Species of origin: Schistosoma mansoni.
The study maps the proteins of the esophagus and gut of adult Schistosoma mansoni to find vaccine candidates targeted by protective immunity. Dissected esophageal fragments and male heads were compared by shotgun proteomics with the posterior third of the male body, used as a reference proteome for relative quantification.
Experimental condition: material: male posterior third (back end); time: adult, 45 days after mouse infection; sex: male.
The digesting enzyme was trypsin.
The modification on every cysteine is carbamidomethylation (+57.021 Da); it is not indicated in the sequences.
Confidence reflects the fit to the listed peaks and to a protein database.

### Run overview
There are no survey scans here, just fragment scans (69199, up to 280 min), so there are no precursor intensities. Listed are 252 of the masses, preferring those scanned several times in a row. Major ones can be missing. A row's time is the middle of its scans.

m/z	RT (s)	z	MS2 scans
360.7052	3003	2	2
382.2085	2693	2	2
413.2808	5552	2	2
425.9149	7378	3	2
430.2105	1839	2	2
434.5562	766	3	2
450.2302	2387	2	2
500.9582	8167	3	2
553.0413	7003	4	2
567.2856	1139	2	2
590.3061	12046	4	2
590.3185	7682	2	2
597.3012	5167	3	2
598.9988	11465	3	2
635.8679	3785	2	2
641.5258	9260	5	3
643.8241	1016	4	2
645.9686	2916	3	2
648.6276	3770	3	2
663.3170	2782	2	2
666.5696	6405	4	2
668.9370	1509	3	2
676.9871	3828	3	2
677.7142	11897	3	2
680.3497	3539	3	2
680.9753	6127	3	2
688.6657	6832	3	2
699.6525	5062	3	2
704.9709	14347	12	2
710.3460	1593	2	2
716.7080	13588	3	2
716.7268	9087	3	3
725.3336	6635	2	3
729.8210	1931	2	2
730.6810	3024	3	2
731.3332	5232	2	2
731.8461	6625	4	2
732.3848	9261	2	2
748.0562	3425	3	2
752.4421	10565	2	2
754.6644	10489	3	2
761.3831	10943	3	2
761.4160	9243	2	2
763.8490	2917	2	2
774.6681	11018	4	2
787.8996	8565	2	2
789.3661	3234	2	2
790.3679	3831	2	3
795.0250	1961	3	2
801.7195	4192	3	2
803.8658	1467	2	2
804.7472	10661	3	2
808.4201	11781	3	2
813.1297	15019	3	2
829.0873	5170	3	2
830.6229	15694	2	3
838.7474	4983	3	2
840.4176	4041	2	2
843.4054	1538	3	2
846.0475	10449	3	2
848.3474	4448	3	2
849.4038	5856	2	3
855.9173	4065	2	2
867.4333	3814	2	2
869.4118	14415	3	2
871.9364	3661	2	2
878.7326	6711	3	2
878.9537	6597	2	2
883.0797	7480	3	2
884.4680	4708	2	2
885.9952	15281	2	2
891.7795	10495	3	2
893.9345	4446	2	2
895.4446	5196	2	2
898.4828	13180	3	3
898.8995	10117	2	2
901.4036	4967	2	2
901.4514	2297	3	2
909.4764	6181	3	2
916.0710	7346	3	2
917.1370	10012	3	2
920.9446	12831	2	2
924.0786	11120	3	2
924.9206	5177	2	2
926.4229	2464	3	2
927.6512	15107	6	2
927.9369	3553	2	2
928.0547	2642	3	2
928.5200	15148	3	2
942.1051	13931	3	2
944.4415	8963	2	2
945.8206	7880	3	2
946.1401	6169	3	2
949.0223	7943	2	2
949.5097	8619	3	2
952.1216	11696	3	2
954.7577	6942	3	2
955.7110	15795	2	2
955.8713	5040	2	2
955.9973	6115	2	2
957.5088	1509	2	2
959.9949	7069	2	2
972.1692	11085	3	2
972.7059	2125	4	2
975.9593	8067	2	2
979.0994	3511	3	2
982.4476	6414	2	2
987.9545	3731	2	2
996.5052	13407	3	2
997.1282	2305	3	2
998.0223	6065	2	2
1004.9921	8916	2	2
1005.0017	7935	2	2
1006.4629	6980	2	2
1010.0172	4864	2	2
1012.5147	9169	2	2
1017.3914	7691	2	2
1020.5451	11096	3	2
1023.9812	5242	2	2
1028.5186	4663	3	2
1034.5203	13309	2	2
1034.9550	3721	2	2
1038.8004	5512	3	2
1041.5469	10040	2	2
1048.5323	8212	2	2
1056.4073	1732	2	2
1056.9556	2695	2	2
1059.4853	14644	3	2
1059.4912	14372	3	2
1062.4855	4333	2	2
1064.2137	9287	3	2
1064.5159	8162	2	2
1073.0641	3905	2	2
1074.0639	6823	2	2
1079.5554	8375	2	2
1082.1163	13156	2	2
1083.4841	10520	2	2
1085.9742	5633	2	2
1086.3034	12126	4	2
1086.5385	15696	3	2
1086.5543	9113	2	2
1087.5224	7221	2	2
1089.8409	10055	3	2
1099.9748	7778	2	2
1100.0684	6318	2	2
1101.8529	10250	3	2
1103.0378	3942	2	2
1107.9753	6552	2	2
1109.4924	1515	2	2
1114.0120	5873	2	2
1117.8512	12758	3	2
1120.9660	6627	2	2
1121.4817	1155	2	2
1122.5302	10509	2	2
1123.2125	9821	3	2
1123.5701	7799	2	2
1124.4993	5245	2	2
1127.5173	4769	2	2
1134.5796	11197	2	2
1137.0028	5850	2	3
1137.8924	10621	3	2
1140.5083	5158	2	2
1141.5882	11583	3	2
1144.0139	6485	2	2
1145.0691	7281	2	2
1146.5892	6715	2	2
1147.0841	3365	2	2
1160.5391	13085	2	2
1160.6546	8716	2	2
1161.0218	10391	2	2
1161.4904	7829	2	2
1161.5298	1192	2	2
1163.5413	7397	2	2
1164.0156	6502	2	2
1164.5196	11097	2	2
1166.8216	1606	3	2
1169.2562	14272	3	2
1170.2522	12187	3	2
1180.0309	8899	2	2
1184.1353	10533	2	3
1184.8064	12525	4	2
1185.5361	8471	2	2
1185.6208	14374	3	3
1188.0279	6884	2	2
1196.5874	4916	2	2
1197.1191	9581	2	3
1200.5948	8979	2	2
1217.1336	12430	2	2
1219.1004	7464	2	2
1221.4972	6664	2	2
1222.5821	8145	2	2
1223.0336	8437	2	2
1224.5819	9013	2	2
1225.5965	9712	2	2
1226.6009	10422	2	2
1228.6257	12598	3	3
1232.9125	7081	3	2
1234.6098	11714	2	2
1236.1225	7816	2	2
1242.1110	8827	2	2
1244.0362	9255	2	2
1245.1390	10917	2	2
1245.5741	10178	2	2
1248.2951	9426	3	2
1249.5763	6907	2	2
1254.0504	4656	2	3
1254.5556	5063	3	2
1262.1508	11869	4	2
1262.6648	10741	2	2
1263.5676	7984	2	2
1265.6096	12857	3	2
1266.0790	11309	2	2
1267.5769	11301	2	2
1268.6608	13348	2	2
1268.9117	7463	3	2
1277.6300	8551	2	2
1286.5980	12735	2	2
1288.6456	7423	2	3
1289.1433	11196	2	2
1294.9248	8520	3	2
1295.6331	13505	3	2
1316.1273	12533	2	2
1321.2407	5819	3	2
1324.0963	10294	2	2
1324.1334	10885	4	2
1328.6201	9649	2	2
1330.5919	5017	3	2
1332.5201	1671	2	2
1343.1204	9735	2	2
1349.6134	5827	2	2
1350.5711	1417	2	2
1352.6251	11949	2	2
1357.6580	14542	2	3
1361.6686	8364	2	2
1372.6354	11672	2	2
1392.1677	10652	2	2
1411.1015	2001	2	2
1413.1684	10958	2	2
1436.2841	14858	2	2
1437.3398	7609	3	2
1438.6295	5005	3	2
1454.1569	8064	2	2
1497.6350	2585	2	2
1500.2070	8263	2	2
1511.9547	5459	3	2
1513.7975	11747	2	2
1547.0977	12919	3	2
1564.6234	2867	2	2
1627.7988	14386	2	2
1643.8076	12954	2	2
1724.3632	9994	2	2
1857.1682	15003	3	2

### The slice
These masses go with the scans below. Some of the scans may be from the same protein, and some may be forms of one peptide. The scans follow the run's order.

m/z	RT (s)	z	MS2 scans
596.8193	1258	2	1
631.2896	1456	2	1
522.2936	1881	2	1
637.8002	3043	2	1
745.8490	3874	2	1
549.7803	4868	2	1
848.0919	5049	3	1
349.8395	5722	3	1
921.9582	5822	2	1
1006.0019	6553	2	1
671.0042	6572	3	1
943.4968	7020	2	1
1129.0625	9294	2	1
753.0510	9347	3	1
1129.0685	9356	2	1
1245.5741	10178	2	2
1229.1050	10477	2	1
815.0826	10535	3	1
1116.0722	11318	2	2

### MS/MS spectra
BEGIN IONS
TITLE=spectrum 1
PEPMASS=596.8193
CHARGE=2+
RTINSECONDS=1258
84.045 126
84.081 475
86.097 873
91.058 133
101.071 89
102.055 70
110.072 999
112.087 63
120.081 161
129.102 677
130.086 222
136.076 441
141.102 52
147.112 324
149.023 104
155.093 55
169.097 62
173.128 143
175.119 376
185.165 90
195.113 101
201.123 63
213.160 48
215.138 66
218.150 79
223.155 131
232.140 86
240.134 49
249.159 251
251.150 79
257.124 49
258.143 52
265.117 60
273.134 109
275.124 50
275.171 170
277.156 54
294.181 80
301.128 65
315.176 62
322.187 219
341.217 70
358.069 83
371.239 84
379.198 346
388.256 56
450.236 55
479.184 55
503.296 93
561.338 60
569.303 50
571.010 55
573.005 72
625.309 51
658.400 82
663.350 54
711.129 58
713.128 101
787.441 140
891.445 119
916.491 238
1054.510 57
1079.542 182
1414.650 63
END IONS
Possible identities: {"IYEEQNIKR": "99%"}
Identified fragments:
m/z 175.119: y1
m/z 658.400: y5
m/z 787.441: y6
m/z 916.491: y7
m/z 1079.542: y8
m/z 277.156: b2
m/z 450.236: y7-NH3++
m/z 249.159: a2
m/z 84.045: immonium E-H2O
m/z 84.081: immonium K-NH3
m/z 86.097: immonium L/I
m/z 101.071: immonium Q
m/z 102.055: immonium E
m/z 112.087: immonium R-NH3
m/z 136.076: immonium Y

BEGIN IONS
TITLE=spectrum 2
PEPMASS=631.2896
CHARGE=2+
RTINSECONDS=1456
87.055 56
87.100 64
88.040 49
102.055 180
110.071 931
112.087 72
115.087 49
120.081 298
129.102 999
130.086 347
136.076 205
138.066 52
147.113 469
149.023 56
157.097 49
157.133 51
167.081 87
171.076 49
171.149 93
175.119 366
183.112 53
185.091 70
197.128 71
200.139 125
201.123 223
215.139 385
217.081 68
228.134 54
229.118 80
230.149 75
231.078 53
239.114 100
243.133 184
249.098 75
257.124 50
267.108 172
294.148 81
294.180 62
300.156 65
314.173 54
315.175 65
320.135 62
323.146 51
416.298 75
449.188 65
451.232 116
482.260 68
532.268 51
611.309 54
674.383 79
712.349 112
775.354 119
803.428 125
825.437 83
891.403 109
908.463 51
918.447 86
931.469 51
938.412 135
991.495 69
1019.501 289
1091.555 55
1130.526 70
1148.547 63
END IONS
Possible identities: {"HEAIDSSLDM(ox)K": "90%"}
Identified fragments:
m/z 147.113: y1
m/z 294.148: y2
m/z 267.108: b2
m/z 451.232: b4
m/z 129.102: y1-H2O
m/z 130.086: y1-NH3
m/z 230.149: y2-CH4SO
m/z 931.469: y9-CH4SO
m/z 249.098: b2-H2O
m/z 320.135: b3-H2O
m/z 239.114: a2
m/z 300.156: internal AID
m/z 314.173: internal EAI
m/z 88.040: immonium D
m/z 102.055: immonium E
m/z 110.071: immonium H

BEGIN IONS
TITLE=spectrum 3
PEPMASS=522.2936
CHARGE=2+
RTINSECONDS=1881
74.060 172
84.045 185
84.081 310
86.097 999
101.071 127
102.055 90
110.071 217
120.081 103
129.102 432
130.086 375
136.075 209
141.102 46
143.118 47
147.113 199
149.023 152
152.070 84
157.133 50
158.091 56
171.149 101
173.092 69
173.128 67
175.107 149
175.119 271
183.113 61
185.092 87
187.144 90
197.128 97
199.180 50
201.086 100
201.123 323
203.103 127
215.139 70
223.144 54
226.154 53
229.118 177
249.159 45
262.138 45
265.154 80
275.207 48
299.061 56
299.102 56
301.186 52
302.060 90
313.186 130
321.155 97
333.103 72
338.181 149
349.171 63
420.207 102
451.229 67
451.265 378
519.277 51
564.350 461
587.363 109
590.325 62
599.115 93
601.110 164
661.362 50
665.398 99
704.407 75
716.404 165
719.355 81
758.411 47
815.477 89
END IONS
Possible identities: {"DLVEAVNKR": "98%"}
Identified fragments:
m/z 175.119: y1
m/z 587.363: y5
m/z 716.404: y6
m/z 815.477: y7
m/z 229.118: b2
m/z 158.091: y1-NH3
m/z 201.123: a2
m/z 84.045: immonium E-H2O
m/z 84.081: immonium K-NH3
m/z 86.097: immonium L/I
m/z 102.055: immonium E

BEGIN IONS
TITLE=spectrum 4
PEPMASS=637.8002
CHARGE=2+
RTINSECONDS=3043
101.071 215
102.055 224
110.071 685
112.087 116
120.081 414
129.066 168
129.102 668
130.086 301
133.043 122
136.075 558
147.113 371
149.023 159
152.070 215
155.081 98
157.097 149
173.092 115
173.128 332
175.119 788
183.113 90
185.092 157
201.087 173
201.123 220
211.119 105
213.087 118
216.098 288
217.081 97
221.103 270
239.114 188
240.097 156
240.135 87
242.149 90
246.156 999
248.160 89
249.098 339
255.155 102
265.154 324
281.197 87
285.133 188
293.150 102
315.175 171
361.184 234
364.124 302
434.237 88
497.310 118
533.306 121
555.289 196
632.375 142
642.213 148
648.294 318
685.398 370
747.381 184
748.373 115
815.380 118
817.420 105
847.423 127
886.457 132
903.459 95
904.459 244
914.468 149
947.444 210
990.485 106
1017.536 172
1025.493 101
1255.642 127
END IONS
Possible identities: {"AENYEIPPADR": "90%"}
Identified fragments:
m/z 175.119: y1
m/z 361.184: y3
m/z 555.289: y5
m/z 201.087: b2
m/z 173.092: a2
m/z 102.055: immonium E
m/z 112.087: immonium R-NH3
m/z 136.075: immonium Y

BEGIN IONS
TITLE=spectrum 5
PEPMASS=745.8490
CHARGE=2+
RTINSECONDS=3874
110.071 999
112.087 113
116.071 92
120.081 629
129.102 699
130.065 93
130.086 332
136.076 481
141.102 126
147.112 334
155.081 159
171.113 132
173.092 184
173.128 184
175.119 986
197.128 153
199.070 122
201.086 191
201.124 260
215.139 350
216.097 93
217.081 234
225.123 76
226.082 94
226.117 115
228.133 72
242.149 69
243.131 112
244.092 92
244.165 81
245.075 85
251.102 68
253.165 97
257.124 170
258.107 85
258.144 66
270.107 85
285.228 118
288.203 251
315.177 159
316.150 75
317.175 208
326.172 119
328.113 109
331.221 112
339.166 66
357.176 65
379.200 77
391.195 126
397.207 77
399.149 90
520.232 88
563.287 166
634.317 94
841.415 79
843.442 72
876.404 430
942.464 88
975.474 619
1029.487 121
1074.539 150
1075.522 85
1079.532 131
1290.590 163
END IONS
Possible identities: {"AESEVVEQVESER": "99%"}
Identified fragments:
m/z 175.119: y1
m/z 391.195: y3
m/z 520.232: y4
m/z 876.404: y7
m/z 975.474: y8
m/z 1074.539: y9
m/z 201.086: b2
m/z 270.107: b3-H2O
m/z 399.149: b4-H2O
m/z 173.092: a2
m/z 316.150: internal SEV
m/z 339.166: internal VEQ-H2O
m/z 357.176: internal VEQ
m/z 112.087: immonium R-NH3

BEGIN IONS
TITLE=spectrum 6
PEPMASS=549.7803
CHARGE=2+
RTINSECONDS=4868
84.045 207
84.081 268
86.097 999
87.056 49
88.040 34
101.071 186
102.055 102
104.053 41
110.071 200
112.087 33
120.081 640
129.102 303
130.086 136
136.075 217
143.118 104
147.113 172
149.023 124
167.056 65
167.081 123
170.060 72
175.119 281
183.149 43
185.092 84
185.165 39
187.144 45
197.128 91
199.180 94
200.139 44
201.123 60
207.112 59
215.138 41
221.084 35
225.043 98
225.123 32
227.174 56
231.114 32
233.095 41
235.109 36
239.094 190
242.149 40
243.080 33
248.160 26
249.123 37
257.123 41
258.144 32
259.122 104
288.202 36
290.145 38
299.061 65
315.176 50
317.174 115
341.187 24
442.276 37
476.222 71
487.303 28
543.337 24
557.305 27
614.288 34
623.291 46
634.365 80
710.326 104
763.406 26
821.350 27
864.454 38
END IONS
Possible identities: {"FSTEFAQIR": "99%"}
Identified fragments:
m/z 175.119: y1
m/z 288.202: y2
m/z 634.365: y5
m/z 763.406: y6
m/z 864.454: y7
m/z 235.109: b2
m/z 207.112: a2
m/z 84.045: immonium E-H2O
m/z 86.097: immonium L/I
m/z 101.071: immonium Q
m/z 102.055: immonium E
m/z 112.087: immonium R-NH3
m/z 120.081: immonium F

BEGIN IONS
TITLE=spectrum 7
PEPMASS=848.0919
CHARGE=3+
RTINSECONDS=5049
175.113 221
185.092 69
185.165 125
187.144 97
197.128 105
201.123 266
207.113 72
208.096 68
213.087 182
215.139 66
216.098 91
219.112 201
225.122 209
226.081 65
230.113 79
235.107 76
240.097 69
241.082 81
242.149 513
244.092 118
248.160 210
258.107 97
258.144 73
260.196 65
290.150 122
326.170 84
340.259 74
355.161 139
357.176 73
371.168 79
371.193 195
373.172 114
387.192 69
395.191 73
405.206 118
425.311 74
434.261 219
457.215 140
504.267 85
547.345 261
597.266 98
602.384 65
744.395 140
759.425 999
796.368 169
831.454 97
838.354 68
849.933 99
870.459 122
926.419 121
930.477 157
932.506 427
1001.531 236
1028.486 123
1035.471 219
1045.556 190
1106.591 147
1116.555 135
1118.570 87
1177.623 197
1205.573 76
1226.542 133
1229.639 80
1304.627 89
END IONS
Possible identities: {"LQEETNNDKIQDINQPDLSVTK": "90%"}
Identified fragments:
m/z 248.160: y2
m/z 434.261: y4
m/z 547.345: y5
m/z 759.425: y7
m/z 1001.531: y9
m/z 1229.639: y11
m/z 242.149: b2
m/z 371.193: b3
m/z 870.459: y8-NH3
m/z 225.122: b2-NH3
m/z 326.170: internal PDL
m/z 357.176: internal IQD

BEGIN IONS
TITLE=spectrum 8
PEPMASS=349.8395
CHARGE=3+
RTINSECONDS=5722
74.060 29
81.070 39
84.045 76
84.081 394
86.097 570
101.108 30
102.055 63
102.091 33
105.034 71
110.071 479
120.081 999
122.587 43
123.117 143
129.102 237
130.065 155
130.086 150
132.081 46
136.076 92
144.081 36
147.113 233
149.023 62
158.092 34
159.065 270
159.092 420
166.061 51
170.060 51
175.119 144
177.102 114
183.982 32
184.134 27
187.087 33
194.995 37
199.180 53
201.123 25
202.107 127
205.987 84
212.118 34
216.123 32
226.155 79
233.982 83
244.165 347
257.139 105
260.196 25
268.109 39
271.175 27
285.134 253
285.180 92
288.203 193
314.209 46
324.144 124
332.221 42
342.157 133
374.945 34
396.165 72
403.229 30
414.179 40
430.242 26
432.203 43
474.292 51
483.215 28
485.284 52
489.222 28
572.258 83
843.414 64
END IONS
Possible identities: {"GFHFEWPK": "99%"}
Identified fragments:
m/z 147.113: y1
m/z 74.060: y1++
m/z 244.165: y2
m/z 122.587: y2++
m/z 430.242: y3
m/z 843.414: y6
m/z 342.157: b3
m/z 489.222: b4
m/z 129.102: y1-H2O
m/z 130.086: y1-NH3
m/z 226.155: y2-H2O
m/z 187.087: b2-H2O
m/z 324.144: b3-H2O
m/z 177.102: a2
m/z 257.139: internal FH-CO
m/z 285.134: internal FH
m/z 396.165: internal HFE-H2O
m/z 414.179: internal HFE
m/z 432.203: internal FHF
m/z 84.045: immonium E-H2O
m/z 84.081: immonium K-NH3
m/z 101.108: immonium K
m/z 102.055: immonium E
m/z 110.071: immonium H
m/z 120.081: immonium F
m/z 159.092: immonium W

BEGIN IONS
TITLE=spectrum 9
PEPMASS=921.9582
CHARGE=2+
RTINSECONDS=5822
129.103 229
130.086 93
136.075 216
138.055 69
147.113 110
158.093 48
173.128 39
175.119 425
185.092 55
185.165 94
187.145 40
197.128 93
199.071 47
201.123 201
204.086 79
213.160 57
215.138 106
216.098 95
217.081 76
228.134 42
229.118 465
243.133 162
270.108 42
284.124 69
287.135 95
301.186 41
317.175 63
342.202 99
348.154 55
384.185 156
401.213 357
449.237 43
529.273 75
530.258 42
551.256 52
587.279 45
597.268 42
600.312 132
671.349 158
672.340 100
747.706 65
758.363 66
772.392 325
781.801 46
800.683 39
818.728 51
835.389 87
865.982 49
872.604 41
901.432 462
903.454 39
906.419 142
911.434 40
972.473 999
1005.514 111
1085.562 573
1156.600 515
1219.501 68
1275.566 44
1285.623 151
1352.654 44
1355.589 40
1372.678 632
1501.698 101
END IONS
Possible identities: {"VELESEALAETAAQPER": "99%"}
Identified fragments:
m/z 175.119: y1
m/z 401.213: y3
m/z 529.273: y4
m/z 600.312: y5
m/z 671.349: y6
m/z 772.392: y7
m/z 901.432: y8
m/z 972.473: y9
m/z 1085.562: y10
m/z 1156.600: y11
m/z 1285.623: y12
m/z 1372.678: y13
m/z 1501.698: y14
m/z 229.118: b2
m/z 342.202: b3
m/z 758.363: b7
m/z 158.093: y1-NH3
m/z 287.135: y2-NH3
m/z 384.185: y3-NH3
m/z 201.123: a2
m/z 199.071: internal ES-H2O
m/z 215.138: internal EL-CO
m/z 217.081: internal ES
m/z 243.133: internal EL

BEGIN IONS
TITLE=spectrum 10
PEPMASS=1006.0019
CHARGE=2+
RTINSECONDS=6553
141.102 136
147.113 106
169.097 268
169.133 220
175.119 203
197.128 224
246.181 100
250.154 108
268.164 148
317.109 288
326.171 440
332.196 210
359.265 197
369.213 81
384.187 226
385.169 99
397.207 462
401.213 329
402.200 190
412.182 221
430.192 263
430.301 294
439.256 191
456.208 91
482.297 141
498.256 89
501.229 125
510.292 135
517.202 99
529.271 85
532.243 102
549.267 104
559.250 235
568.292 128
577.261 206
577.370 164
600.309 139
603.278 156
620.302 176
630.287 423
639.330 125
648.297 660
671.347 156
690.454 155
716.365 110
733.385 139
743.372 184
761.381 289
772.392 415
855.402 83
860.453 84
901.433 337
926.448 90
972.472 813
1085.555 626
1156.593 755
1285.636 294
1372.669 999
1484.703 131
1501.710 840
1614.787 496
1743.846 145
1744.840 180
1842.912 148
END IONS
Relative to scan 9, this peptide measures about 168.09 Da heavier. Shared peaks include that scan's y7, y8, y9, y10, y11, y12, y13 and y14. Shifted by that mass: scan 9's b2 to 397.207 (b4 here), b3 to 510.292 (b5 here), b7 to 926.448 (b9 here).
Possible identities: {"APVELESEALAETAAQPER": "99%"}
Identified fragments:
m/z 175.119: y1
m/z 401.213: y3
m/z 529.271: y4
m/z 600.309: y5
m/z 671.347: y6
m/z 772.392: y7
m/z 901.433: y8
m/z 972.472: y9
m/z 1085.555: y10
m/z 1156.593: y11
m/z 1285.636: y12
m/z 1372.669: y13
m/z 1501.710: y14
m/z 1614.787: y15
m/z 1743.846: y16
m/z 1842.912: y17
m/z 169.097: b2
m/z 268.164: b3
m/z 397.207: b4
m/z 510.292: b5
m/z 639.330: b6
m/z 855.402: b8
m/z 926.448: b9
m/z 384.187: y3-NH3
m/z 250.154: b3-H2O
m/z 141.102: a2
m/z 369.213: a4
m/z 482.297: a5
m/z 169.133: internal PV-CO
m/z 197.128: internal PV
m/z 326.171: internal PVE
m/z 439.256: internal PVEL
m/z 568.292: internal PVELE
m/z 1744.840: y16 iso1

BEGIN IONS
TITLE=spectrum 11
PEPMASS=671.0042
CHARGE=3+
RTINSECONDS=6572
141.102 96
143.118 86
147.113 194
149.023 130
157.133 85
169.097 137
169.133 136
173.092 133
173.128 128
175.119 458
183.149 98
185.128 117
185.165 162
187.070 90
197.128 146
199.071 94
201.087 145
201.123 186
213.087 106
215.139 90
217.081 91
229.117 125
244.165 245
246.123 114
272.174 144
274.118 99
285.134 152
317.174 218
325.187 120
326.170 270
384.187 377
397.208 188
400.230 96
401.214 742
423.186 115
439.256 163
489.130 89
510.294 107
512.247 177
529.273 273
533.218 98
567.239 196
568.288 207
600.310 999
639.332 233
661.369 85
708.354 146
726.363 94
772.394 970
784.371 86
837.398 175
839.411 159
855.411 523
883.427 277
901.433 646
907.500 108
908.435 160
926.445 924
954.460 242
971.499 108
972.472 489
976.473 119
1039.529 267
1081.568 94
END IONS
The same neutral mass as scan 10, in a different charge state and at about the same time. Shared peaks include scan 10's b9, y1, y3, y4, y5, y7, y8 and y9.
Possible identities: {"APVELESEALAETAAQPER": "99%"}
Identified fragments:
m/z 175.119: y1
m/z 401.214: y3
m/z 529.273: y4
m/z 600.310: y5
m/z 772.394: y7
m/z 901.433: y8
m/z 972.472: y9
m/z 169.097: b2
m/z 397.208: b4
m/z 510.294: b5
m/z 639.332: b6
m/z 726.363: b7
m/z 855.411: b8
m/z 926.445: b9
m/z 1039.529: b10
m/z 384.187: y3-NH3
m/z 512.247: y4-NH3
m/z 883.427: y8-H2O
m/z 954.460: y9-H2O
m/z 708.354: b7-H2O
m/z 837.398: b8-H2O
m/z 908.435: b9-H2O
m/z 141.102: a2
m/z 157.133: internal AL-CO
m/z 169.133: internal PV-CO
m/z 173.092: internal TA
m/z 185.128: internal AL
m/z 197.128: internal PV
m/z 199.071: internal ES-H2O
m/z 201.087: internal EA
m/z 201.123: internal VE-CO
m/z 217.081: internal ES
m/z 229.117: internal VE
m/z 326.170: internal PVE
m/z 439.256: internal PVEL

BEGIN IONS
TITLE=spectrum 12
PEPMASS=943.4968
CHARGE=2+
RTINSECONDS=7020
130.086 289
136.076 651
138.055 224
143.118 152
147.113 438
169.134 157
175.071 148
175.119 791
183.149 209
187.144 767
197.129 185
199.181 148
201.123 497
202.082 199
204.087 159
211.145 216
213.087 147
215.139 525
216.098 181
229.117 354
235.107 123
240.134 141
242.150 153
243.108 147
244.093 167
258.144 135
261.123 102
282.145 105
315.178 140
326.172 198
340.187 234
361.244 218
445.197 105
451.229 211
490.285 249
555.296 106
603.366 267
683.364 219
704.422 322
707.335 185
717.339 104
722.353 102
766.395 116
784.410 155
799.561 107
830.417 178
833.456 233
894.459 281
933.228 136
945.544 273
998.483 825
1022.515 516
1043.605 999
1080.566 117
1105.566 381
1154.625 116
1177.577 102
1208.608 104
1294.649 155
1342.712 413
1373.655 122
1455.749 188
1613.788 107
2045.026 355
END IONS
Possible identities: {"TLSNQGNQPLETLETLK": "99%"}
Identified fragments:
m/z 147.113: y1
m/z 361.244: y3
m/z 490.285: y4
m/z 603.366: y5
m/z 704.422: y6
m/z 833.456: y7
m/z 1043.605: y9
m/z 1342.712: y12
m/z 215.139: b2
m/z 130.086: y1-NH3
m/z 1154.625: y10-NH3
m/z 784.410: y14-NH3++
m/z 197.129: b2-H2O
m/z 187.144: a2
m/z 340.187: internal PLE
m/z 683.364: internal PLETLE

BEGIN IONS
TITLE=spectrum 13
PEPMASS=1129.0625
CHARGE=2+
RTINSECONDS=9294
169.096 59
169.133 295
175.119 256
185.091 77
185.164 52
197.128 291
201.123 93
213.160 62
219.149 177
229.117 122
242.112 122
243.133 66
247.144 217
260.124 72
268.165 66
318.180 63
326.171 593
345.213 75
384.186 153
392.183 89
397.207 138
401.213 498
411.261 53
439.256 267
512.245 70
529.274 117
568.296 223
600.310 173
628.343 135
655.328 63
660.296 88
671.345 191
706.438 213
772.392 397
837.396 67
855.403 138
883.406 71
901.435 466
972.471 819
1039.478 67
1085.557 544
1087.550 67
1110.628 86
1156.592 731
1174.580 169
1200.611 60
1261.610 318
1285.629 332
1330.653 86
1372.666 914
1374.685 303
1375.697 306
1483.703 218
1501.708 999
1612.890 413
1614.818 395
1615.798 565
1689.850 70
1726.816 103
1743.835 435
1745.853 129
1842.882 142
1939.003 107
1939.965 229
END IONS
Against scan 11, the neutral mass is about 246.12 Da heavier. Recurring here: scan 11's y1, y3, y4, y5, y7, y8 and y9.
Possible identities: {"VFAPVELESEALAETAAQPER": "99%"}
Identified fragments:
m/z 175.119: y1
m/z 401.213: y3
m/z 529.274: y4
m/z 600.310: y5
m/z 671.345: y6
m/z 772.392: y7
m/z 901.435: y8
m/z 972.471: y9
m/z 1085.557: y10
m/z 1156.592: y11
m/z 1285.629: y12
m/z 1372.666: y13
m/z 1501.708: y14
m/z 1743.835: y16
m/z 1939.965: y18
m/z 247.144: b2
m/z 318.180: b3
m/z 384.186: y3-NH3
m/z 512.245: y4-NH3
m/z 1483.703: y14-H2O
m/z 1726.816: y16-NH3
m/z 219.149: a2
m/z 169.096: internal AP
m/z 169.133: internal PV-CO
m/z 197.128: internal PV
m/z 201.123: internal VE-CO
m/z 229.117: internal VE
m/z 243.133: internal EL
m/z 268.165: internal APV
m/z 326.171: internal PVE
m/z 397.207: internal APVE
m/z 439.256: internal PVEL
m/z 568.296: internal PVELE
m/z 655.328: internal PVELES

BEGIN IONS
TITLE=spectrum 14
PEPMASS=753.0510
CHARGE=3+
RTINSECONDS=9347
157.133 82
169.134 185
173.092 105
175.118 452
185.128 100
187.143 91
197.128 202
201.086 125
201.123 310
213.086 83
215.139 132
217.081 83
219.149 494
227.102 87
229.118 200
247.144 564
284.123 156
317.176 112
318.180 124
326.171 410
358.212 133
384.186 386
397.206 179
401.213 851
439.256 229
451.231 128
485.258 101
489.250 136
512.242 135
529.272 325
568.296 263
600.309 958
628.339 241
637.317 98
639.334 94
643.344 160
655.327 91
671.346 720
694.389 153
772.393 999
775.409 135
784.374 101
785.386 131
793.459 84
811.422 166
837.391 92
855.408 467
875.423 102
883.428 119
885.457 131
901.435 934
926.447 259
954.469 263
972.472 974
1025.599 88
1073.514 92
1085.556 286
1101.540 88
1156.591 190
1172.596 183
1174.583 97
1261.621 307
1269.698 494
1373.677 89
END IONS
The same neutral mass as scan 13, at another charge. The peaks in common include scan 13's y4, y5, y6, y7, y8, y9, y10 and y11.
Possible identities: {"VFAPVELESEALAETAAQPER": "99%"}
Identified fragments:
m/z 175.118: y1
m/z 401.213: y3
m/z 529.272: y4
m/z 600.309: y5
m/z 671.346: y6
m/z 772.393: y7
m/z 901.435: y8
m/z 972.472: y9
m/z 1085.556: y10
m/z 1156.591: y11
m/z 247.144: b2
m/z 318.180: b3
m/z 643.344: b6
m/z 1101.540: b10
m/z 384.186: y3-NH3
m/z 512.242: y4-NH3
m/z 883.428: y8-H2O
m/z 954.469: y9-H2O
m/z 219.149: a2
m/z 157.133: internal AL-CO
m/z 169.134: internal PV-CO
m/z 173.092: internal TA
m/z 185.128: internal AL
m/z 197.128: internal PV
m/z 201.086: internal EA
m/z 201.123: internal VE-CO
m/z 217.081: internal ES
m/z 227.102: internal PE
m/z 229.118: internal VE
m/z 326.171: internal PVE
m/z 397.206: internal APVE
m/z 439.256: internal PVEL
m/z 568.296: internal PVELE
m/z 655.327: internal PVELES

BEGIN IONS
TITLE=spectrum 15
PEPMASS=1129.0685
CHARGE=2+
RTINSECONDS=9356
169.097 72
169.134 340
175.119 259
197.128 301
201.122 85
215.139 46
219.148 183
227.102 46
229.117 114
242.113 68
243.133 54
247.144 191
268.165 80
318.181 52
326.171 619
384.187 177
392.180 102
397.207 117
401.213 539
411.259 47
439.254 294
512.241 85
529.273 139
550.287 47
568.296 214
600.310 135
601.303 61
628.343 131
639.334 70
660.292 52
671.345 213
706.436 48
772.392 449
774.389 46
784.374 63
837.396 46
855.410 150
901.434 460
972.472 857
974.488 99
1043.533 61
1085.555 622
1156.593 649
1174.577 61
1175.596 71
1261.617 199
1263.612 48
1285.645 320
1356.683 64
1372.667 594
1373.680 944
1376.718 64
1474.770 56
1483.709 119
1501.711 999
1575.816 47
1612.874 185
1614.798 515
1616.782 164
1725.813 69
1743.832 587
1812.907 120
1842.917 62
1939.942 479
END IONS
The same neutral mass as scan 14, in a different charge state and at about the same time. The peaks in common include scan 14's y4, y5, y6, y7, y8, y9, y10 and y11.
Possible identities: {"VFAPVELESEALAETAAQPER": "99%"}
Identified fragments:
m/z 175.119: y1
m/z 401.213: y3
m/z 529.273: y4
m/z 600.310: y5
m/z 671.345: y6
m/z 772.392: y7
m/z 901.434: y8
m/z 972.472: y9
m/z 1085.555: y10
m/z 1156.593: y11
m/z 1372.667: y13
m/z 1501.711: y14
m/z 1614.798: y15
m/z 1743.832: y16
m/z 1842.917: y17
m/z 1939.942: y18
m/z 247.144: b2
m/z 318.181: b3
m/z 384.187: y3-NH3
m/z 512.241: y4-NH3
m/z 1483.709: y14-H2O
m/z 1725.813: y16-H2O
m/z 219.148: a2
m/z 169.097: internal AP
m/z 169.134: internal PV-CO
m/z 197.128: internal PV
m/z 201.122: internal VE-CO
m/z 215.139: internal EL-CO
m/z 227.102: internal PE
m/z 229.117: internal VE
m/z 243.133: internal EL
m/z 268.165: internal APV
m/z 326.171: internal PVE
m/z 397.207: internal APVE
m/z 439.254: internal PVEL
m/z 568.296: internal PVELE
m/z 1373.680: y13 iso1

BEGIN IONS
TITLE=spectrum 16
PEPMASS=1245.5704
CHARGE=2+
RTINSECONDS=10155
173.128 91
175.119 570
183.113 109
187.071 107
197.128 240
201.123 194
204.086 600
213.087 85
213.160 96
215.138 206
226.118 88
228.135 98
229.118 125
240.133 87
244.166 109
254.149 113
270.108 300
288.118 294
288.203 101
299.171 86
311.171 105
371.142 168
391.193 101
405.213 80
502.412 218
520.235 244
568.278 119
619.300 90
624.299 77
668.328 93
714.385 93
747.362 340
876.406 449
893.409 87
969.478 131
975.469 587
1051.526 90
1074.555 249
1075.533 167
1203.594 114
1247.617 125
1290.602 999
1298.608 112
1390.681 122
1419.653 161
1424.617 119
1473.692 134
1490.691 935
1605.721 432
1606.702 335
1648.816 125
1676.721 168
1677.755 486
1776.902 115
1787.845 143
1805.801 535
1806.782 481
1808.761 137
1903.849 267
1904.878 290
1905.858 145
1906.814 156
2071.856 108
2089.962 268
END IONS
Compared with scan 5, this peptide measures about 999.44 Da heavier. The peaks in common include scan 5's y1, y3, y4, y7 and y8.
Possible identities: {"GETLGQVEADAESEVVEQVESER": "99%"}
Identified fragments:
m/z 175.119: y1
m/z 391.193: y3
m/z 520.235: y4
m/z 619.300: y5
m/z 747.362: y6
m/z 876.406: y7
m/z 975.469: y8
m/z 1203.594: y10
m/z 1290.602: y11
m/z 1419.653: y12
m/z 1490.691: y13
m/z 1605.721: y14
m/z 1805.801: y16
m/z 1904.878: y17
m/z 2089.962: y19
m/z 187.071: b2
m/z 288.118: b3
m/z 270.108: b3-H2O
m/z 568.278: b6-H2O
m/z 668.328: b7-NH3
m/z 197.128: internal TL-H2O
m/z 201.123: internal VE-CO
m/z 215.138: internal TL
m/z 228.135: internal QV
m/z 229.118: internal VE
m/z 299.171: internal LGQ

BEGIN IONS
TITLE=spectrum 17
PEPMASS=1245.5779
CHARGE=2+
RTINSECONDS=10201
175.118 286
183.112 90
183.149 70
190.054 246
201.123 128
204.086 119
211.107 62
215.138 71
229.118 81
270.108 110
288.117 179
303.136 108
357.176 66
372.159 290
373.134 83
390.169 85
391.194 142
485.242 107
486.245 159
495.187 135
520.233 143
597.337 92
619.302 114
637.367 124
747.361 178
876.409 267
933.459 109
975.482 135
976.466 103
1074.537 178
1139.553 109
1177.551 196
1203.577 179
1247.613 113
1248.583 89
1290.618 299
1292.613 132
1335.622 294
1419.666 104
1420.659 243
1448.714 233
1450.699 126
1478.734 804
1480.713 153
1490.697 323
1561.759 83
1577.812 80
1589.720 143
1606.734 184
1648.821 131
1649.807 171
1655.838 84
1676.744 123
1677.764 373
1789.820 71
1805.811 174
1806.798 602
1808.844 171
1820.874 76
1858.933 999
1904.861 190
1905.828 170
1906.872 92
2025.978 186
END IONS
The same precursor as scan 16. Shared peaks include that scan's y7, y8, y10, y11, y12, y13, y16 and y17.
Possible identities: {"GETLGQVEADAESEVVEQVESER": "99%"}
Identified fragments:
m/z 175.118: y1
m/z 391.194: y3
m/z 520.233: y4
m/z 619.302: y5
m/z 747.361: y6
m/z 876.409: y7
m/z 975.482: y8
m/z 1074.537: y9
m/z 1203.577: y10
m/z 1290.618: y11
m/z 1419.666: y12
m/z 1490.697: y13
m/z 1676.744: y15
m/z 1805.811: y16
m/z 1904.861: y17
m/z 288.117: b3
m/z 270.108: b3-H2O
m/z 357.176: internal QVE

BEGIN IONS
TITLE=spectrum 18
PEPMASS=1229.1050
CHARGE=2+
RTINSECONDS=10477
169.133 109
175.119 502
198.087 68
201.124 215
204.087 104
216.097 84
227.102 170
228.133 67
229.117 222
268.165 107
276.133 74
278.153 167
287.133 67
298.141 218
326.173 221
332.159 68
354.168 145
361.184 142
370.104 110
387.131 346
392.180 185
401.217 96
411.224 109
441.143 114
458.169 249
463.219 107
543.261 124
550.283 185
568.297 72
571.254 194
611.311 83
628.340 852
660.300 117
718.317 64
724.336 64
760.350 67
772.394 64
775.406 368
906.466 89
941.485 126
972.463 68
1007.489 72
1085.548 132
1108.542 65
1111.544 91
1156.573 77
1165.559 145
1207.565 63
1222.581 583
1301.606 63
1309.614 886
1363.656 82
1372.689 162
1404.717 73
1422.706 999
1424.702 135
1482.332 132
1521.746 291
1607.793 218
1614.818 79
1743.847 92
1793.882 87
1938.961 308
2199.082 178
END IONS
Possible identities: unidentified

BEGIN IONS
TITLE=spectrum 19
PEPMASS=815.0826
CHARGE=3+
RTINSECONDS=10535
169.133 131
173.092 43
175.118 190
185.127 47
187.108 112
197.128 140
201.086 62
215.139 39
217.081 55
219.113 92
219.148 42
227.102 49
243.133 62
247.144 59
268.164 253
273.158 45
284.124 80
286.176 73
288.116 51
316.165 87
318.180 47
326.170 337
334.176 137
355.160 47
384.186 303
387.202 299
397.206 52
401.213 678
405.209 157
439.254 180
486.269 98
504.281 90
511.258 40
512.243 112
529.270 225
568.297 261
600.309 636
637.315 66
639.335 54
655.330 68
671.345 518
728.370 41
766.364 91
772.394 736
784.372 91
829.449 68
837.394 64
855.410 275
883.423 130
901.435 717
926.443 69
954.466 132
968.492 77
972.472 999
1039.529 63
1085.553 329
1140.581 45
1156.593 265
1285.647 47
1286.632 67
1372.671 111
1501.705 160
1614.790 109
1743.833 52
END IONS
Against scan 14, this peptide measures about 186.09 Da heavier. Recurring here: scan 14's y4, y5, y6, y7, y8, y9, y10 and y11. Shifted by that mass: scan 14's b3 to 504.281 (b5 here), b6 to 829.449 (b8 here).
Possible identities: {"VSVFAPVELESEALAETAAQPER": "99%"}
Identified fragments:
m/z 175.118: y1
m/z 401.213: y3
m/z 529.270: y4
m/z 600.309: y5
m/z 671.345: y6
m/z 772.394: y7
m/z 901.435: y8
m/z 972.472: y9
m/z 1085.553: y10
m/z 1156.593: y11
m/z 1285.647: y12
m/z 1372.671: y13
m/z 1501.705: y14
m/z 1614.790: y15
m/z 1743.833: y16
m/z 187.108: b2
m/z 286.176: b3
m/z 504.281: b5
m/z 829.449: b8
m/z 384.186: y3-NH3
m/z 511.258: y4-H2O
m/z 512.243: y4-NH3
m/z 883.423: y8-H2O
m/z 954.466: y9-H2O
m/z 268.164: b3-H2O
m/z 486.269: b5-H2O
m/z 1140.581: b11-H2O
m/z 169.133: internal PV-CO
m/z 173.092: internal TA
m/z 185.127: internal AL
m/z 197.128: internal PV
m/z 201.086: internal EA
m/z 215.139: internal EL-CO
m/z 217.081: internal ES
m/z 219.113: internal FA
m/z 219.148: internal VF-CO
m/z 227.102: internal PE
m/z 243.133: internal EL
m/z 247.144: internal VF
m/z 288.116: internal SEA
m/z 316.165: internal FAP
m/z 318.180: internal VFA
m/z 326.170: internal PVE
m/z 334.176: internal SVF
m/z 355.160: internal QPE
m/z 397.206: internal APVE
m/z 405.209: internal SVFA
m/z 439.254: internal PVEL
m/z 568.297: internal PVELE
m/z 655.330: internal PVELES

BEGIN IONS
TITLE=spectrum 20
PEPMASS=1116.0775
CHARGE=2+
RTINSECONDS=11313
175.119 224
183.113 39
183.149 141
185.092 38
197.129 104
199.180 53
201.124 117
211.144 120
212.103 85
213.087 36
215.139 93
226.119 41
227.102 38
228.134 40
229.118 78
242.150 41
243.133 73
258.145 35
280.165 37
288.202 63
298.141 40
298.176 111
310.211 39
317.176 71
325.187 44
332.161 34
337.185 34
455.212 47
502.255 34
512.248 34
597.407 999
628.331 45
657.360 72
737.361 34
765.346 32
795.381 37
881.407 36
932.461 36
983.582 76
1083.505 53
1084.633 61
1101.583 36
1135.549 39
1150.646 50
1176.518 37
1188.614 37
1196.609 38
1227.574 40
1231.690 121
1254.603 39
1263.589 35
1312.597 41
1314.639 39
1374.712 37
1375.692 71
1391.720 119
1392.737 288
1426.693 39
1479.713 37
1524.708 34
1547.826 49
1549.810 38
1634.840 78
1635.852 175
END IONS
Possible identities: {"VDGDPLSGVCFTGLTDPVILR": "90%"}
Identified fragments:
m/z 175.119: y1
m/z 288.202: y2
m/z 597.407: y5
m/z 983.582: y9
m/z 1084.633: y10
m/z 1231.690: y11
m/z 1391.720: y12
m/z 1547.826: y14
m/z 1634.840: y15
m/z 1374.712: y12-NH3
m/z 258.145: internal LSG
m/z 280.165: internal PLS-H2O
m/z 298.176: internal PLS
m/z 310.211: internal PVI

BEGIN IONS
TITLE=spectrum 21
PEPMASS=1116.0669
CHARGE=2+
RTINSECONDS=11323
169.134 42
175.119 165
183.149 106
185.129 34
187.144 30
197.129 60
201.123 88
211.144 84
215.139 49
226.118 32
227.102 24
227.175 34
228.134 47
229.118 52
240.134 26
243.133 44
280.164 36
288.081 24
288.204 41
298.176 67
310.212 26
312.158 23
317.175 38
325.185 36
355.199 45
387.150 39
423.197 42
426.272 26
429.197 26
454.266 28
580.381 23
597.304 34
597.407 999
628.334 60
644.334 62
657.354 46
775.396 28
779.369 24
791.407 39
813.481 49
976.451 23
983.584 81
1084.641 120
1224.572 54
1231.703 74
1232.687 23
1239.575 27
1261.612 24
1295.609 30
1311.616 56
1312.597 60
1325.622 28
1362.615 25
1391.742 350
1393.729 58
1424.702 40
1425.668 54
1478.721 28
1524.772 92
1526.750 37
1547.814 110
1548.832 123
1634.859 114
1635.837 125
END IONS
Same precursor as scan 20 and at about the same time. Recurring here: scan 20's y2, y5, y9, y10, y11, y12, y14 and y15.
Possible identities: {"VDGDPLSGVCFTGLTDPVILR": "99%"}
Identified fragments:
m/z 175.119: y1
m/z 288.204: y2
m/z 597.407: y5
m/z 813.481: y7
m/z 983.584: y9
m/z 1084.641: y10
m/z 1231.703: y11
m/z 1391.742: y12
m/z 1547.814: y14
m/z 1634.859: y15
m/z 387.150: b4
m/z 580.381: y5-NH3
m/z 169.134: internal PV-CO
m/z 183.149: internal PL-CO
m/z 187.144: internal LT-CO
m/z 197.129: internal PV
m/z 201.123: internal LS
m/z 211.144: internal PL
m/z 215.139: internal LT
m/z 227.175: internal IL
m/z 280.164: internal PLS-H2O
m/z 288.081: internal DGD
m/z 298.176: internal PLS
m/z 310.212: internal PVI
m/z 355.199: internal PLSG
m/z 454.266: internal PLSGV

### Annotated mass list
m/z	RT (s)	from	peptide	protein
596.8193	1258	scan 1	IYEEQNIKR	ZU5 domain-containing protein (A0A5K4FE98)
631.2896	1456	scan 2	HEAIDSSLDM(ox)K	ZU5 domain-containing protein (A0A5K4FE98)
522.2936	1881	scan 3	DLVEAVNKR	E1 ubiquitin-activating enzyme (A0A3Q0KRK3)
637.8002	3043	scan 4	AENYEIPPADR	E1 ubiquitin-activating enzyme (A0A3Q0KRK3)
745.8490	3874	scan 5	AESEVVEQVESER	ZU5 domain-containing protein (A0A5K4FE98)
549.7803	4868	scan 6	FSTEFAQIR	ZU5 domain-containing protein (A0A5K4FE98)
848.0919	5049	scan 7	LQEETNNDKIQDINQPDLSVTK	ZU5 domain-containing protein (A0A5K4FE98)
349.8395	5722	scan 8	GFHFEWPK	Putative frizzled (A0A3Q0KT77)
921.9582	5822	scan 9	VELESEALAETAAQPER	ZU5 domain-containing protein (A0A5K4FE98)
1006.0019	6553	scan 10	APVELESEALAETAAQPER	ZU5 domain-containing protein (A0A5K4FE98)
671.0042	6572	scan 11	APVELESEALAETAAQPER	ZU5 domain-containing protein (A0A5K4FE98)
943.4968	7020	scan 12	TLSNQGNQPLETLETLK	E1 ubiquitin-activating enzyme (A0A3Q0KRK3)
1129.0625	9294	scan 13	VFAPVELESEALAETAAQPER	ZU5 domain-containing protein (A0A5K4FE98)
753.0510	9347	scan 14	VFAPVELESEALAETAAQPER	ZU5 domain-containing protein (A0A5K4FE98)
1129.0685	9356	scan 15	VFAPVELESEALAETAAQPER	ZU5 domain-containing protein (A0A5K4FE98)
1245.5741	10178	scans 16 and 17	GETLGQVEADAESEVVEQVESER	ZU5 domain-containing protein (A0A5K4FE98)
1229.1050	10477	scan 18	not assigned	-
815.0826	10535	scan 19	VSVFAPVELESEALAETAAQPER	ZU5 domain-containing protein (A0A5K4FE98)
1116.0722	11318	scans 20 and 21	VDGDPLSGVCFTGLTDPVILR	Putative frizzled (A0A3Q0KT77)

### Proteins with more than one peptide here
- Scans 1, 2, 5, 6, 7, 9, 10, 11, 13, 14, 15, 16, 17 and 19: 10 peptides of ZU5 domain-containing protein (A0A5K4FE98). These scans cover residues 1593-1601, 1800-1810, 2342-2363, 2499-2507 and 2545-2590 of its 3126 residues.
- Scans 3, 4 and 12: 3 peptides of E1 ubiquitin-activating enzyme (A0A3Q0KRK3). These scans cover residues 676-692, 872-882 and 1013-1021 of its 1057 residues.
- Scans 8, 20 and 21: 2 peptides of Putative frizzled (A0A3Q0KT77). These scans cover residues 124-131 and 362-382 of its 698 residues.